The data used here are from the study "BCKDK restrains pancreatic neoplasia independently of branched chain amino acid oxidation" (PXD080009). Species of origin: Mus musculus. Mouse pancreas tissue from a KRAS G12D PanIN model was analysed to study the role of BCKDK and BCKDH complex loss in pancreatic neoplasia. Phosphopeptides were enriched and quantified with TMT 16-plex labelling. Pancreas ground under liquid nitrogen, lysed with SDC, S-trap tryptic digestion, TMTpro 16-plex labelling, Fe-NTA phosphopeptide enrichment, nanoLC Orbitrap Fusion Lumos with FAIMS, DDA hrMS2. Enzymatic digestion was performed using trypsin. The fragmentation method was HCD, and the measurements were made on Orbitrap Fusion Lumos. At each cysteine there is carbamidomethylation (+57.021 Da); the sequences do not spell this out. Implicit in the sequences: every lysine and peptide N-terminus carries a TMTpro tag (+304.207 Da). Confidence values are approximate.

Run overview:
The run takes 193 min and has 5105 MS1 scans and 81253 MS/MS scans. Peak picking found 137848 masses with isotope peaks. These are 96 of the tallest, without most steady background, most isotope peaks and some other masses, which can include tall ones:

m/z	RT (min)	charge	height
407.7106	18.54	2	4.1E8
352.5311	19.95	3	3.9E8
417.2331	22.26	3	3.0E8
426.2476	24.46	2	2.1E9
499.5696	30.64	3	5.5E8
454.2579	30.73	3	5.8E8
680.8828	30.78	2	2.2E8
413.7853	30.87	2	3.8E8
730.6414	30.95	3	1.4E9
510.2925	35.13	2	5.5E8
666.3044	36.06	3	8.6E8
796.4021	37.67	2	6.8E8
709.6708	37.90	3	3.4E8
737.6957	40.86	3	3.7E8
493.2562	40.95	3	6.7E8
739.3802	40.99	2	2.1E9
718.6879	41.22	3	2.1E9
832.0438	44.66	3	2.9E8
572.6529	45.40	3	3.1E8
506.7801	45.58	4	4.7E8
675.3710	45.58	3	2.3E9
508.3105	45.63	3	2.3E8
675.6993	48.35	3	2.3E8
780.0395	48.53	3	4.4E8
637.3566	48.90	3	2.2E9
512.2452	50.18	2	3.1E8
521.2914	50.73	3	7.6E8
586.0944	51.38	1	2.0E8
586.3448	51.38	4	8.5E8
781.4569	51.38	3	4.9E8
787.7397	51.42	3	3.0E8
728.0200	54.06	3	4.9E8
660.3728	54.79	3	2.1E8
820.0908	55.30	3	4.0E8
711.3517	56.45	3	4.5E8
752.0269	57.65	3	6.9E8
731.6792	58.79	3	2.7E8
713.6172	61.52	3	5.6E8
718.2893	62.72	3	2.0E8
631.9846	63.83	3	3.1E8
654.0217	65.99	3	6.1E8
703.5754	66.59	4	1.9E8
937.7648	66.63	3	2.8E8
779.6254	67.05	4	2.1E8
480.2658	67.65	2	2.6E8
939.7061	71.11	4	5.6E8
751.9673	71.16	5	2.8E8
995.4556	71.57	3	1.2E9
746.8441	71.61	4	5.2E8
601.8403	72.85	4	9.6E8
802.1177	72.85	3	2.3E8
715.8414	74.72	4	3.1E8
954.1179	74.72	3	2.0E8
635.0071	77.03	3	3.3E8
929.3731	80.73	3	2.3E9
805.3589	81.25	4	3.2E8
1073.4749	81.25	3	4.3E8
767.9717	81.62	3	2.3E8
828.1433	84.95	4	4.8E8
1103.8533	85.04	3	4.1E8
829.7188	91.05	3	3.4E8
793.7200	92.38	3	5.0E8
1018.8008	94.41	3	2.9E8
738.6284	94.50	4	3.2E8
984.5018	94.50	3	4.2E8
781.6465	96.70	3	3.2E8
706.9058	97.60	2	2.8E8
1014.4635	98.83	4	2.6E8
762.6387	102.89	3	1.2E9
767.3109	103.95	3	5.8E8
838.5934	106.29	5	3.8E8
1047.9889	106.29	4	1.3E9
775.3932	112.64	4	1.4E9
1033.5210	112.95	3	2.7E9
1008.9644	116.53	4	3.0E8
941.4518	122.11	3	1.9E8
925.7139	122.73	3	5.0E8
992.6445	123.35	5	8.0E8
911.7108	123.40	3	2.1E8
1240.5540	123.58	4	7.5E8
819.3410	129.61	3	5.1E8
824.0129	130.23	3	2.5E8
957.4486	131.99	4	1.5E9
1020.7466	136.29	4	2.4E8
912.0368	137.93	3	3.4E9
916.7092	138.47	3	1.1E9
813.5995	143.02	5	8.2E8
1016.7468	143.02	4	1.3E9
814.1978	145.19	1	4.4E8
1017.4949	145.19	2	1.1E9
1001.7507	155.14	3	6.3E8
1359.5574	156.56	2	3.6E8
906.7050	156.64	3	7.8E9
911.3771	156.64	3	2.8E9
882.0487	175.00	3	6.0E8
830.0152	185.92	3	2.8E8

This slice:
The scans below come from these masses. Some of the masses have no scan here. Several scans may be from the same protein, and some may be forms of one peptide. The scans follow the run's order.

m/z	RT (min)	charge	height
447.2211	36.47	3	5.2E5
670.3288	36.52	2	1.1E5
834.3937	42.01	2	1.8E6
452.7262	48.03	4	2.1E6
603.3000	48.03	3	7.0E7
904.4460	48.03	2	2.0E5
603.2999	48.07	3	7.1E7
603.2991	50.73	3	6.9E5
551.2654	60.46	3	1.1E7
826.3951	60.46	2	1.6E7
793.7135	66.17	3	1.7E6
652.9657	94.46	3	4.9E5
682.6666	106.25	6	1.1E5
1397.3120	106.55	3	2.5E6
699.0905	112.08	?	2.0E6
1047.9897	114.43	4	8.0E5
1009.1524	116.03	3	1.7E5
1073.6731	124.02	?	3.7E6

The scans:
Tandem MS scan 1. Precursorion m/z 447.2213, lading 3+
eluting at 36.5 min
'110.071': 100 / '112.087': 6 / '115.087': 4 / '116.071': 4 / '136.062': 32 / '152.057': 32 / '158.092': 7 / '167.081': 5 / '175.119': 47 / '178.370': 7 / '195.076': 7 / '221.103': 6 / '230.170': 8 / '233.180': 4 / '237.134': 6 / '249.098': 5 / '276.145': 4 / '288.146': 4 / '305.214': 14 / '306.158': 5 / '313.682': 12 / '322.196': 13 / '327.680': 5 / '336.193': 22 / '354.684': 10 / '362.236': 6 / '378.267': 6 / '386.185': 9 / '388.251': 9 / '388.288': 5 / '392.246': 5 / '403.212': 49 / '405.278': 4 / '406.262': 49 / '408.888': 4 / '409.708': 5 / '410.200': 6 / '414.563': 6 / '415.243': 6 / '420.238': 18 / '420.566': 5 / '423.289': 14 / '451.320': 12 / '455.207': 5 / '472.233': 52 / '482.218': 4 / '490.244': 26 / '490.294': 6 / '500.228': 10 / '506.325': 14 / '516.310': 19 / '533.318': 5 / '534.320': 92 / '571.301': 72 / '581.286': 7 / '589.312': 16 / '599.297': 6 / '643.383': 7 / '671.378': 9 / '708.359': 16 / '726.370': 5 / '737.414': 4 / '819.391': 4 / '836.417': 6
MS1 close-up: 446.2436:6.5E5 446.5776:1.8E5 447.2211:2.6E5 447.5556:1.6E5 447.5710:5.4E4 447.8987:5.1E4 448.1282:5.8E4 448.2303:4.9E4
Annotated peaks: {"immonium H": 110.07, "immonium R-17": 112.09, "y1-17": 158.09, "y1": 175.12, "internal HV": 237.13, "whole tag": 305.21, "y2": 306.16, "b3-17^2+": 327.68, "b3^2+": 336.19, "y6-98^2+": 354.68, "a1": 378.27, "y3-17": 386.19, "y3": 403.21, "b1": 406.26, "p-98^3+": 414.56, "b5-98^2+": 420.24, "y4-98": 472.23, "a2": 506.33, "b2-18": 516.31, "b2": 534.32, "y5-98": 571.30, "a3": 643.38, "b3": 671.38, "y6-98": 708.36, "y7-98": 836.42}
Possible peptides:
* TQHVS[Phospho]PMR: 99%

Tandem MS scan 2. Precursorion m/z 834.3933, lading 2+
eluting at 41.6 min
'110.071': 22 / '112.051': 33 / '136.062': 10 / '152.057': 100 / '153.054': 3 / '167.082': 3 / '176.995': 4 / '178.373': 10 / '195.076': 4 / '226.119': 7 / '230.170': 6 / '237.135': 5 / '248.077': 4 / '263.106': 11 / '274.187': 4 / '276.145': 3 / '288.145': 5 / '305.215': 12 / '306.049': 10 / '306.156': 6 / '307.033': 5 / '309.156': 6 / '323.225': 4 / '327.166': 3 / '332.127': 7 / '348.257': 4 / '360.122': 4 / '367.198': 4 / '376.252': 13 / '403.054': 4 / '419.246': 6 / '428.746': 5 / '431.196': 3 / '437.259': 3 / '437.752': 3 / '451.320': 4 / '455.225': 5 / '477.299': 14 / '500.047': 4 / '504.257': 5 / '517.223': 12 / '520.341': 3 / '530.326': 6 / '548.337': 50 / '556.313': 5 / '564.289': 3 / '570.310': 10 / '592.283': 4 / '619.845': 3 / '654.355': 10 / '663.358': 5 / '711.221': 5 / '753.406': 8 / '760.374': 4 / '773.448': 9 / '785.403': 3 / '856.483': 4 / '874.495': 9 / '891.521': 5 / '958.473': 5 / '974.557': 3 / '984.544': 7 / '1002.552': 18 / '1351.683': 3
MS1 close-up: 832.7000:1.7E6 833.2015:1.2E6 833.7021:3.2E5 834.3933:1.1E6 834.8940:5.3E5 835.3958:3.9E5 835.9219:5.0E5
Annotated peaks: {"immonium H": 110.07, "y2": 263.11, "whole tag": 305.22, "internal PQT-18": 309.16, "internal PQT": 327.17, "y3-98": 332.13, "a1": 348.26, "b1": 376.25, "y4-98": 431.20, "internal PQTQ": 455.23, "b2": 477.30, "a3": 520.34, "b3-18": 530.33, "b3": 548.34, "b8^2+": 570.31, "internal PQTQH": 592.28, "b9^2+": 619.85, "b10-98^2+": 654.36, "b5": 773.45, "p-98^2+": 785.40, "b6-18": 856.48, "b6": 874.50, "a7": 974.56, "b7-18": 984.54, "b7": 1002.55}
Possible peptides:
* ATAPQTQHVS[Phospho]P[Oxidation]M: 70%
* ATAPQTQHVS[Phospho]PM[Oxidation]: 30%

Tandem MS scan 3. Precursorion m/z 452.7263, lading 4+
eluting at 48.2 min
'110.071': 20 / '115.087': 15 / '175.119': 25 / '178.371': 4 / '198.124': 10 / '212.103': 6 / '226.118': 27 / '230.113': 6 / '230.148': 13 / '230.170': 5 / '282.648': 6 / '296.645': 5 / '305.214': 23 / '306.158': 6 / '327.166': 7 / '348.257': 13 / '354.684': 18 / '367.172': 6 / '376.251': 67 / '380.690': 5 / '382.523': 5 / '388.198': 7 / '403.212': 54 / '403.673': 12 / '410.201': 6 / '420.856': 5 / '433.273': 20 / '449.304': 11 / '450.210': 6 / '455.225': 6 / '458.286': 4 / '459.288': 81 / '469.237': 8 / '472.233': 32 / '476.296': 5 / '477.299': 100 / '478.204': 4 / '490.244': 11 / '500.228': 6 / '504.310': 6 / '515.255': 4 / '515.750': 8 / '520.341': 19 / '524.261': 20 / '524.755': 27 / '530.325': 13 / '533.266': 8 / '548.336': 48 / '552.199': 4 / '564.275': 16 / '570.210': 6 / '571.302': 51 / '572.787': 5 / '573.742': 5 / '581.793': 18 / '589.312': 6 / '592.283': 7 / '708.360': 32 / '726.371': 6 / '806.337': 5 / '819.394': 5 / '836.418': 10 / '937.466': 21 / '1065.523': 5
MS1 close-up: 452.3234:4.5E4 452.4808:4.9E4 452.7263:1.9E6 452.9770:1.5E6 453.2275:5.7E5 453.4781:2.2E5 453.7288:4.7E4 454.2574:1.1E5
Compared with scan 1, this peptide measures about 468.23 Da heavier. The peaks in common include that scan's y1, y2 and y3.
Annotated peaks: {"immonium H": 110.07, "y1": 175.12, "internal PQ-28": 198.12, "internal QT-18": 212.10, "internal PQ": 226.12, "internal QT": 230.11, "whole tag": 305.21, "y2": 306.16, "internal PQT": 327.17, "a1": 348.26, "y6-98^2+": 354.68, "internal TQH": 367.17, "b1": 376.25, "y3": 403.21, "y6^2+": 403.67, "y10^3+": 420.86, "a2": 449.30, "internal PQTQ": 455.23, "b2-18": 459.29, "y8-98^2+": 469.24, "y4-98": 472.23, "b2": 477.30, "a3": 520.34, "b3-18": 530.33, "y9-98^2+": 533.27, "b3": 548.34, "y4-18": 552.20, "y4": 570.21, "y5-98": 571.30, "y9-17^2+": 573.74, "y10-98^2+": 581.79, "internal PQTQH": 592.28, "y6-98": 708.36, "y6": 806.34, "y7-98": 836.42, "y8-98": 937.47, "y9-98": 1065.52}
Possible peptides:
* ATAPQTQHVS[Phospho]PMR: 99%

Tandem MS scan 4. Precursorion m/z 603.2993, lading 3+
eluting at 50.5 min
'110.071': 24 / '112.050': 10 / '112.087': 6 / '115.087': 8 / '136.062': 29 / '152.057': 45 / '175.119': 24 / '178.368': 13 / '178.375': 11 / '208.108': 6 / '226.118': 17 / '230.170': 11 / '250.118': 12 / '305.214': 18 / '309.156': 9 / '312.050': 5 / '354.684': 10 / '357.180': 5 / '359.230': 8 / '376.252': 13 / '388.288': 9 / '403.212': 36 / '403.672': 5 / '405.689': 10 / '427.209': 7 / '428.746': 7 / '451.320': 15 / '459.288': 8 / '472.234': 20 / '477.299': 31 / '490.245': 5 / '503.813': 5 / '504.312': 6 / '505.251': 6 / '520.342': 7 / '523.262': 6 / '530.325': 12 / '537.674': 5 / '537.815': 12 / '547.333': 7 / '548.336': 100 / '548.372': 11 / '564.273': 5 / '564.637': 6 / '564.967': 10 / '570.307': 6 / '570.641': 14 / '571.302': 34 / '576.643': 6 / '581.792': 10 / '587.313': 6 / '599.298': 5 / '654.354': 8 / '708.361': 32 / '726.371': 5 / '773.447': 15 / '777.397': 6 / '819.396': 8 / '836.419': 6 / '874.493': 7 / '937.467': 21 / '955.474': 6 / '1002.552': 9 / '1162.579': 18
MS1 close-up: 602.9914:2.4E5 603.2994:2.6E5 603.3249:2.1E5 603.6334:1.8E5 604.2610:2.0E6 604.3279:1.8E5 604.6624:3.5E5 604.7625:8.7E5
Same neutral mass as scan 3, at another charge, but 2 min later. Recurring here: that scan's b1, b2, b3, y1, y3 and y6^2+.
Annotated peaks: {"immonium H": 110.07, "immonium R-17": 112.09, "y1": 175.12, "internal PQ": 226.12, "whole tag": 305.21, "y6-98^2+": 354.68, "b1": 376.25, "y3": 403.21, "y6^2+": 403.67, "b2-18": 459.29, "y4-98": 472.23, "b2": 477.30, "a3": 520.34, "b3-18": 530.33, "b3": 548.34, "b8^2+": 570.31, "p-98^3+": 570.64, "y5-98": 571.30, "y10-98^2+": 581.79, "b10-98^2+": 654.35, "y6-98": 708.36, "b5": 773.45, "y7-98": 836.42, "b6": 874.49, "y8-98": 937.47, "b7": 1002.55, "y10-98": 1162.58}
Possible peptides:
* ATAPQTQHVS[Phospho]PMR: 99%

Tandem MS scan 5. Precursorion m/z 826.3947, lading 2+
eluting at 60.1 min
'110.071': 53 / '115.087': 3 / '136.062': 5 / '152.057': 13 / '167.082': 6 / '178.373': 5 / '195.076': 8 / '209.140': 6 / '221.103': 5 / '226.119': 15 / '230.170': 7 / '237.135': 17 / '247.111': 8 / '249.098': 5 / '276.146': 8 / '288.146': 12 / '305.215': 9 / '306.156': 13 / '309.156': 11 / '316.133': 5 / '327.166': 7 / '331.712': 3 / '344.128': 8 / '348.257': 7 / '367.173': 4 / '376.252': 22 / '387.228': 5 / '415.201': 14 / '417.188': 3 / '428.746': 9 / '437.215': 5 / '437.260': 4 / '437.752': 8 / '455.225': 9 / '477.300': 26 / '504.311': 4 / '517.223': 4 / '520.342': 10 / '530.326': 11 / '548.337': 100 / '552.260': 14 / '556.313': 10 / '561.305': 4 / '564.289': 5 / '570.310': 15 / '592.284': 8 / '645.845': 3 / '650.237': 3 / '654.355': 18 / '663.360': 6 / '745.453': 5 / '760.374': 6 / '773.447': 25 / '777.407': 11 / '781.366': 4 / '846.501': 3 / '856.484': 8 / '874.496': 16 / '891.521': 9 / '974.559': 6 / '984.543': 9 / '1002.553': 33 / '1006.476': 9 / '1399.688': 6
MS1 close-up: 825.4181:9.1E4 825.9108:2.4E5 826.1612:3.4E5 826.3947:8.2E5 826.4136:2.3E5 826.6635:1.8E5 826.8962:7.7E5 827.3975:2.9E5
Against scan 4, this peptide measures about 156.10 Da lighter. Shared peaks include that scan's b1, b2, b3, b5, b6, b7 and b8^2+. Moved by the same mass: scan 4's y3 to 247.11 (y2 here).
Annotated peaks: {"immonium H": 110.07, "internal HV-28": 209.14, "internal PQ": 226.12, "internal HV": 237.14, "y2": 247.11, "whole tag": 305.22, "internal PQT-18": 309.16, "y3-98": 316.13, "internal PQT": 327.17, "a1": 348.26, "internal TQH": 367.17, "b1": 376.25, "y4-98": 415.20, "internal PQTQ": 455.23, "b2": 477.30, "a3": 520.34, "b3-18": 530.33, "b3": 548.34, "y5-98": 552.26, "b8-18^2+": 561.31, "b8^2+": 570.31, "internal PQTQH": 592.28, "y5": 650.24, "b10-98^2+": 654.36, "a5": 745.45, "b5": 773.45, "p-98^2+": 777.41, "y7-98": 781.37, "a6": 846.50, "b6-18": 856.48, "b6": 874.50, "a7": 974.56, "b7-18": 984.54, "b7": 1002.55, "y9-98": 1006.48}
Possible peptides:
* ATAPQTQHVS[Phospho]PM: 99%

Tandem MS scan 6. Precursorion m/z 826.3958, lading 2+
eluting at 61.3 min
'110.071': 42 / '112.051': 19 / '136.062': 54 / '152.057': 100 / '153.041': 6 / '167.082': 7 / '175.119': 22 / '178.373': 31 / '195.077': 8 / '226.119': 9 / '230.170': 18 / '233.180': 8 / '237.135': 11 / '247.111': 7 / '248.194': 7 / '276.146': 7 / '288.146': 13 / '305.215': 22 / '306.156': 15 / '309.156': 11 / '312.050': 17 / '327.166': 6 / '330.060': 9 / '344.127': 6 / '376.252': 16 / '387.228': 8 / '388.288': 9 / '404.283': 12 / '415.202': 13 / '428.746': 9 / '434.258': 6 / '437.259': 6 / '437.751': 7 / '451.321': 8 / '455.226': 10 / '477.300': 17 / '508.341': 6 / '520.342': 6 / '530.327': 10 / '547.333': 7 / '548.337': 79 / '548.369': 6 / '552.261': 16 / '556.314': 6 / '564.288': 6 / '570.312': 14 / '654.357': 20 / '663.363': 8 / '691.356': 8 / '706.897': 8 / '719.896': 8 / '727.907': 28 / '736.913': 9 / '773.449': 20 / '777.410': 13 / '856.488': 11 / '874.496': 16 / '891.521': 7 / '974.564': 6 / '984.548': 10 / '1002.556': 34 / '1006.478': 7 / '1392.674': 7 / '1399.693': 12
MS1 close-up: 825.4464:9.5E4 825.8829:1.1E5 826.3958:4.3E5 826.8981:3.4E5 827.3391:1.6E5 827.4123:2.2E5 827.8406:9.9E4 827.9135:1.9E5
The same precursor as scan 5. Shared peaks include that scan's b1, b2, b3, b5, b6, b7, b8^2+ and y2.
Annotated peaks: {"immonium H": 110.07, "y2": 247.11, "whole tag": 305.22, "internal PQT-18": 309.16, "internal PQT": 327.17, "b1": 376.25, "y4-98": 415.20, "internal PQTQ": 455.23, "b2": 477.30, "a3": 520.34, "b3-18": 530.33, "b3": 548.34, "y5-98": 552.26, "b8^2+": 570.31, "b10-98^2+": 654.36, "internal PQTQHV": 691.36, "b5": 773.45, "p-98^2+": 777.41, "b6-18": 856.49, "b6": 874.50, "a7": 974.56, "b7-18": 984.55, "b7": 1002.56, "y9-98": 1006.48}
Possible peptides:
* ATAPQTQHVS[Phospho]PM: 99%

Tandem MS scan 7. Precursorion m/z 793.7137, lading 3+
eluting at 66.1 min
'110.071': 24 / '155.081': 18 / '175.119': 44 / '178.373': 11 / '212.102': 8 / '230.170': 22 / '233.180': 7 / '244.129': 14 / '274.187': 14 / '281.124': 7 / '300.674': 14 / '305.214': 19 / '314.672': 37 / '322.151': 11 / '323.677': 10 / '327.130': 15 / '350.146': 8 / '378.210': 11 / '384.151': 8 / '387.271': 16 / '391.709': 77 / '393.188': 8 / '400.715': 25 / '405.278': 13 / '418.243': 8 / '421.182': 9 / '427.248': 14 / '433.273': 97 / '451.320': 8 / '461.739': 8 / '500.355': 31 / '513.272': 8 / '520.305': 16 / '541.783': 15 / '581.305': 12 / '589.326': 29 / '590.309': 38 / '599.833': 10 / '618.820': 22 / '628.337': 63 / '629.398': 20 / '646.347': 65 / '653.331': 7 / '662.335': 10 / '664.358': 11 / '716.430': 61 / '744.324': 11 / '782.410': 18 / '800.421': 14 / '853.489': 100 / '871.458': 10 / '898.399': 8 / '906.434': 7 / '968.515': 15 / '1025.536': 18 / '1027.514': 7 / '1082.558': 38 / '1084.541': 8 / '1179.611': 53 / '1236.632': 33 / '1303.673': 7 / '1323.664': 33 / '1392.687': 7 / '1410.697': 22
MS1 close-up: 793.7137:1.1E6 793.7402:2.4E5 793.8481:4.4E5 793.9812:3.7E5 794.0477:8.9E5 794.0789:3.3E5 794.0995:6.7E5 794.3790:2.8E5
Annotated peaks: {"immonium H": 110.07, "internal GP": 155.08, "y1": 175.12, "internal GPG": 212.10, "y2": 274.19, "whole tag": 305.21, "internal PGGD": 327.13, "y3": 387.27, "a1": 405.28, "y7-18^2+": 418.24, "y7^2+": 427.25, "b1": 433.27, "y4": 500.36, "y9^2+": 513.27, "b2": 520.31, "y10^2+": 541.78, "y11-18^2+": 581.31, "b3-98": 589.33, "y11^2+": 590.31, "y12^2+": 618.82, "y5": 629.40, "b4-98": 646.35, "y13-18^2+": 653.33, "y13^2+": 662.34, "y6": 716.43, "b4": 744.32, "b6-98": 800.42, "y7": 853.49, "b7-98": 871.46, "b6": 898.40, "y8": 968.52, "y9": 1025.54, "y10": 1082.56, "y11": 1179.61, "y12": 1236.63, "y13": 1323.66, "y14-18": 1392.69, "y14": 1410.70}
Possible peptides:
* QSS[Phospho]GPGASSGPGGDHSELIVR: 98%

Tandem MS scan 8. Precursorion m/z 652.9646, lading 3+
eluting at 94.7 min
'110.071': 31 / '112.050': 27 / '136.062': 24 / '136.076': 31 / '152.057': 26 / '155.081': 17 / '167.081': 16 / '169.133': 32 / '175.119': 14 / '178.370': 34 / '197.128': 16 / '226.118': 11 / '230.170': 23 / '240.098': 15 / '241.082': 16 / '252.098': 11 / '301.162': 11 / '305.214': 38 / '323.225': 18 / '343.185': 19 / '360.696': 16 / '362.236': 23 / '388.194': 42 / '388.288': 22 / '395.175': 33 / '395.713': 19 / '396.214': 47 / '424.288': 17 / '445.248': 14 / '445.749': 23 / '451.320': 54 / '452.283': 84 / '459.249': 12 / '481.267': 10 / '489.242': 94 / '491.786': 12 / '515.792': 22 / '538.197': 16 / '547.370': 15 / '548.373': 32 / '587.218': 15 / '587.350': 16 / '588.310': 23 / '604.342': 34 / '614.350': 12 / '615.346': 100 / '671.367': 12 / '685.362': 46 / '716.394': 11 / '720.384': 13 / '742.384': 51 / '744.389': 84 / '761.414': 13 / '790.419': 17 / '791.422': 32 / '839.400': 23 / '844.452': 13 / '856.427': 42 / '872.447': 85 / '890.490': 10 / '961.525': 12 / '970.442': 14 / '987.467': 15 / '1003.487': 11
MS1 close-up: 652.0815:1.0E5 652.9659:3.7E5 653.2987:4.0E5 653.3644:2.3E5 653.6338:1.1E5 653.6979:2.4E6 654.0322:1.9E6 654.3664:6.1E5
Annotated peaks: {"immonium Y": 136.08, "internal GP": 155.08, "internal PV-28": 169.13, "y1": 175.12, "internal PV": 197.13, "y3-98": 301.16, "whole tag": 305.21, "y7-98^2+": 343.19, "y4-98": 388.19, "a1": 424.29, "b1": 452.28, "y5-98": 489.24, "y5": 587.22, "a2": 587.35, "y6-98": 588.31, "b2": 615.35, "y7-98": 685.36, "a3": 716.39, "y8-98": 742.38, "b3": 744.39, "a4": 844.45, "y9-98": 856.43, "b4": 872.45, "y10-98": 987.47, "b5": 1003.49}
Possible peptides:
* FYEQMNGPVTSGS[Phospho]R: 90%
* FYEQMNGPVTS[Phospho]GSR: 5%

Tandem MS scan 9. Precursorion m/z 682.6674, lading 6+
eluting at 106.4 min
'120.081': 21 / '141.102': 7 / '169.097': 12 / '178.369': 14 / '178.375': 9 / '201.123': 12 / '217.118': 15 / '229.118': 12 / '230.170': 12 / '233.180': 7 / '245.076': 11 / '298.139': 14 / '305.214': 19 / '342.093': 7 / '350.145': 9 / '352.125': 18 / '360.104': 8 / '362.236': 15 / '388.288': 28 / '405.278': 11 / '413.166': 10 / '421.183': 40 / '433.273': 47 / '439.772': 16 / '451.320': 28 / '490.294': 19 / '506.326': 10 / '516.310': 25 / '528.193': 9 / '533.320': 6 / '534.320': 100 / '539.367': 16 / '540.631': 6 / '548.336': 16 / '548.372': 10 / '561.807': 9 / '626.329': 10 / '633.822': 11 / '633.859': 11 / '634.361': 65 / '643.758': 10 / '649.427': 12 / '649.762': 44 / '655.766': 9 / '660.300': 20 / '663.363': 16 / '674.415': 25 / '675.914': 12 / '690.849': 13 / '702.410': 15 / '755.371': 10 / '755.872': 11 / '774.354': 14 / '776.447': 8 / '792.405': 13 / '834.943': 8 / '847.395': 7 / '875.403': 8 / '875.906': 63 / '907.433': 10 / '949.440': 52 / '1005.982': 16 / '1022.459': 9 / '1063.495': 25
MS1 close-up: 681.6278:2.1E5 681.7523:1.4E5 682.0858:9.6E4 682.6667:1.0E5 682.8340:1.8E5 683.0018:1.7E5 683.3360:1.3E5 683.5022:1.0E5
Annotated peaks: {"immonium F": 120.08, "internal PA-28": 141.10, "internal PA": 169.10, "internal DI-28": 201.12, "internal DI": 229.12, "internal ED": 245.08, "internal PAE": 298.14, "whole tag": 305.21, "internal EDD-18": 342.09, "internal EDD": 360.10, "b1": 362.24, "a2": 405.28, "internal PAED": 413.17, "b2": 433.27, "y5^2+": 439.77, "a3": 506.33, "b3-18": 516.31, "internal PAEDD": 528.19, "b3": 534.32, "internal DK": 548.34, "y7^2+": 561.81, "y8^2+": 626.33, "internal DKD": 663.36, "a5": 674.42, "y9^2+": 690.85, "b5": 702.41, "y10^2+": 755.37, "y10^2+ 13C": 755.87, "internal DKDI": 776.45, "internal DEDK": 792.41, "y12^2+": 847.40, "y13^2+": 875.91, "y14^2+": 949.44, "y15^2+": 1005.98, "y16^2+": 1063.50}
Possible peptides:
* GATPAEDDEDKDIDLFGS[Dehydrated]DEEEEDKEAAR: 80%
* GATPAEDDEDKDIDLFGSD[Dehydrated]EEEEDKEAAR: 5%

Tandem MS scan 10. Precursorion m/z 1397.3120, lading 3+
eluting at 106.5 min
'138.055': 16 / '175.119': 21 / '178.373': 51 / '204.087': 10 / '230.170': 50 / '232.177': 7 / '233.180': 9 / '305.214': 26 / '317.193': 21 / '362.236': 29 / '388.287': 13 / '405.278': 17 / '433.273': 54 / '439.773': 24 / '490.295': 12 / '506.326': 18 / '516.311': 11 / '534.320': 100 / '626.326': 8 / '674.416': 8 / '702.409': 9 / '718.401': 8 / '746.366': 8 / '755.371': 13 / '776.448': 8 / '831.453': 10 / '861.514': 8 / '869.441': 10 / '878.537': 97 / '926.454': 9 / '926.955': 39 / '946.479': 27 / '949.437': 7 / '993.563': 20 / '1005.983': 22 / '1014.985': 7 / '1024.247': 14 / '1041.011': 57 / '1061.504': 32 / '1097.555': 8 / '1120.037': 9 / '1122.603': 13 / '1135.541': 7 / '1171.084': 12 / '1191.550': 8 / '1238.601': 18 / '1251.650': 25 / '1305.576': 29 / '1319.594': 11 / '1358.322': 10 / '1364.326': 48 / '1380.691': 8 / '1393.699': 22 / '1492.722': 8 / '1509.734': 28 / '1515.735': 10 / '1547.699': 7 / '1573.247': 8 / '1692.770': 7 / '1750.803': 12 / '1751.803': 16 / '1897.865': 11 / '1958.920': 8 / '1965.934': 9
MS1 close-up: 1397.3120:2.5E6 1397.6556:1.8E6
Annotated peaks: {"y1": 175.12, "whole tag": 305.21, "y3": 317.19, "b1": 362.24, "a2": 405.28, "b2": 433.27, "y5^2+": 439.77, "a3": 506.33, "b3-18": 516.31, "b3": 534.32, "y8^2+": 626.33, "a5": 674.42, "b5": 702.41, "y10-18^2+": 746.37, "y10^2+": 755.37, "internal DKDI": 776.45, "b6": 831.45, "y5-17": 861.51, "b11^2+": 869.44, "y5": 878.54, "b12^2+": 926.96, "b7": 946.48, "y14-98^2+": 949.44, "y6": 993.56, "y15-98^2+": 1005.98, "b14^2+": 1041.01, "b8": 1061.50, "b15^2+": 1097.56, "y17-98^2+": 1120.04, "y7": 1122.60, "b16^2+": 1171.08, "y8": 1251.65, "b10": 1305.58, "p-98^3+": 1364.33, "y9": 1380.69, "y19-98^2+": 1393.70, "y10": 1509.73, "y21-98^2+": 1515.74, "y22-98^2+": 1573.25, "y13-98": 1750.80, "y13-98 13C": 1751.80, "y14-98": 1897.87, "b28-98^2+": 1958.92}
Possible peptides:
* GATPAEDDEDKDIDLFGS[Phospho]DEEEEDKEAAR picked at isotope +1: 90%

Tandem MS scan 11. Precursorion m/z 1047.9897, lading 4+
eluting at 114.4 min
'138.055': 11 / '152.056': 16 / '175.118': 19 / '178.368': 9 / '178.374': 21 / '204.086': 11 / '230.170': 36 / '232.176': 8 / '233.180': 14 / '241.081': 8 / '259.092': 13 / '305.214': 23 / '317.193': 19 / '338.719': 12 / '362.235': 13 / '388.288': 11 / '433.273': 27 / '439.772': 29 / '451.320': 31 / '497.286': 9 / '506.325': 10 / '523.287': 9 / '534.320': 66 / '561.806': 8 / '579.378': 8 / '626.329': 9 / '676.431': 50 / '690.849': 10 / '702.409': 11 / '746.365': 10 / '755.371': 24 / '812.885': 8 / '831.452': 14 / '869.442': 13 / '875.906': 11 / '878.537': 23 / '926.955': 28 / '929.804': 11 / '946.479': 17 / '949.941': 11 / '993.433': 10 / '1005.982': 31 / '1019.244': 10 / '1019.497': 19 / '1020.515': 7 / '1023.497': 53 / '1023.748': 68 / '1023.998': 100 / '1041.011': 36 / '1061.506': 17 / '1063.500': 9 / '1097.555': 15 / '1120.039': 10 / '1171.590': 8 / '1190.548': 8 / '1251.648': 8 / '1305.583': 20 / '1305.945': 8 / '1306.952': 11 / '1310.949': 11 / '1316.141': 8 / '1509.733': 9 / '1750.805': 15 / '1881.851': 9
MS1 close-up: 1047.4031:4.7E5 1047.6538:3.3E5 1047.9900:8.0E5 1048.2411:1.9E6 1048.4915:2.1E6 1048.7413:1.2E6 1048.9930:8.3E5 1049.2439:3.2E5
Annotated peaks: {"y1": 175.12, "internal EE-18": 241.08, "internal EE": 259.09, "whole tag": 305.21, "y3": 317.19, "b1": 362.24, "b2": 433.27, "y5^2+": 439.77, "y6^2+": 497.29, "a3": 506.33, "b3": 534.32, "y7^2+": 561.81, "y8^2+": 626.33, "y9^2+": 690.85, "b5": 702.41, "y10-18^2+": 746.37, "y10^2+": 755.37, "y11^2+": 812.89, "b6": 831.45, "b11^2+": 869.44, "y13-98^2+": 875.91, "y5": 878.54, "b12^2+": 926.96, "b7": 946.48, "y15-98^2+": 1005.98, "p-98^4+": 1023.50, "p-98^4+ 13C": 1023.75, "p-98^4+ 13C2": 1024.00, "b14^2+": 1041.01, "b8": 1061.51, "y16-98^2+": 1063.50, "b15^2+": 1097.56, "y17-98^2+": 1120.04, "b9": 1190.55, "y8": 1251.65, "b10": 1305.58, "y10": 1509.73, "y13-98": 1750.81}
Possible peptides:
* GATPAEDDEDKDIDLFGS[Phospho]DEEEEDKEAAR: 99%

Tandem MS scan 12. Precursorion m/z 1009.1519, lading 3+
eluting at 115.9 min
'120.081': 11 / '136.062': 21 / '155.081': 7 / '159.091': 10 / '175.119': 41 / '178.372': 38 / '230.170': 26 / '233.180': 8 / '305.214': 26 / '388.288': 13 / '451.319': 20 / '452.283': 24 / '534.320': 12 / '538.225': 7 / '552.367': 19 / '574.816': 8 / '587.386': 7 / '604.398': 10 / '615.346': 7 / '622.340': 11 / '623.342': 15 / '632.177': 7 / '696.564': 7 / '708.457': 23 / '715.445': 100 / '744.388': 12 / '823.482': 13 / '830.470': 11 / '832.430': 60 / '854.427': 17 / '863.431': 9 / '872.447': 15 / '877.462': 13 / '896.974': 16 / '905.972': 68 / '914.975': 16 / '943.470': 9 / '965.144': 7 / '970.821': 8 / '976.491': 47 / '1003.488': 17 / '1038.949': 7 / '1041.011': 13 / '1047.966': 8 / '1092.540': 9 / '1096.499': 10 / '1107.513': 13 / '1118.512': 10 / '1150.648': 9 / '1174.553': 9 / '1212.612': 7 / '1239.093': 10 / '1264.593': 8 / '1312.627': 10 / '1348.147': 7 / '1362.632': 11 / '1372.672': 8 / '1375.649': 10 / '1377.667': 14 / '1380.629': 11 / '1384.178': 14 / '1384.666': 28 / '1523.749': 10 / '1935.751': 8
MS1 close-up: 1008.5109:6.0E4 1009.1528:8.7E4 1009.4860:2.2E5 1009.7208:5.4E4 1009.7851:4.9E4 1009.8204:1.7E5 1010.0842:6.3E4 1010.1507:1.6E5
Relative to scan 8, the neutral mass is about 1068.56 Da heavier. The peaks in common include scan 8's b1, b2, b3, b4, b5 and y1.
Annotated peaks: {"immonium F": 120.08, "y1": 175.12, "whole tag": 305.21, "b1": 452.28, "y5": 587.39, "b2": 615.35, "y11^2+": 622.34, "y7": 715.45, "b3": 744.39, "y8": 830.47, "b4": 872.45, "y17-98^2+": 877.46, "y18-98^2+": 905.97, "p-98^3+": 976.49, "b5": 1003.49, "y21-98^2+": 1092.54, "b7": 1174.55}
Possible peptides:
* FYEQMNGPVT[Phospho]SGSRQEN[Deamidated]GASVILR: 85%

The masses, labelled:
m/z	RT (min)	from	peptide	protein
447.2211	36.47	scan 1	TQHVS[Phospho]PMR	Eef1d
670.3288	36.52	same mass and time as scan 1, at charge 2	TQHVS[Phospho]PMR	Eef1d
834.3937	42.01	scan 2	ATAPQTQHVS[Phospho]P[Oxidation]M (site uncertain)	Eef1d
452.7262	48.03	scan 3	ATAPQTQHVS[Phospho]PMR	Eef1d
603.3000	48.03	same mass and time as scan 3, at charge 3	ATAPQTQHVS[Phospho]PMR	Eef1d
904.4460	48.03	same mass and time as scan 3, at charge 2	ATAPQTQHVS[Phospho]PMR	Eef1d
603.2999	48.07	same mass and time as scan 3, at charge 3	ATAPQTQHVS[Phospho]PMR	Eef1d
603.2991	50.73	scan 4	ATAPQTQHVS[Phospho]PMR	Eef1d
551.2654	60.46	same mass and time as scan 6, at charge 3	ATAPQTQHVS[Phospho]PM	Eef1d
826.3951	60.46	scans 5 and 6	ATAPQTQHVS[Phospho]PM	Eef1d
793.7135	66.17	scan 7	QSS[Phospho]GPGASSGPGGDHSELIVR	a variant or close relative of Eef1d
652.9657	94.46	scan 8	FYEQMNGPVTSGS[Phospho]R (site uncertain)	Eef1d
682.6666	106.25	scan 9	GATPAEDDEDKDIDLFGS[Dehydrated]DEEEEDKEAAR (site uncertain)	Eef1d
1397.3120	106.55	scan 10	GATPAEDDEDKDIDLFGS[Phospho]DEEEEDKEAAR picked at isotope +1	Eef1d
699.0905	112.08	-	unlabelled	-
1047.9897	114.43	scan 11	GATPAEDDEDKDIDLFGS[Phospho]DEEEEDKEAAR	Eef1d
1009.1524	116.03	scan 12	FYEQMNGPVT[Phospho]SGSRQEN[Deamidated]GASVILR	Eef1d
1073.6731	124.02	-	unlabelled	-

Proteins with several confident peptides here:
- Scans 1, 2, 3, 4, 5, 6, 7, 8, 9, 10, 11 and 12: 7 peptides of Elongation factor 1-delta (Eef1d, P57776) or of its close relatives.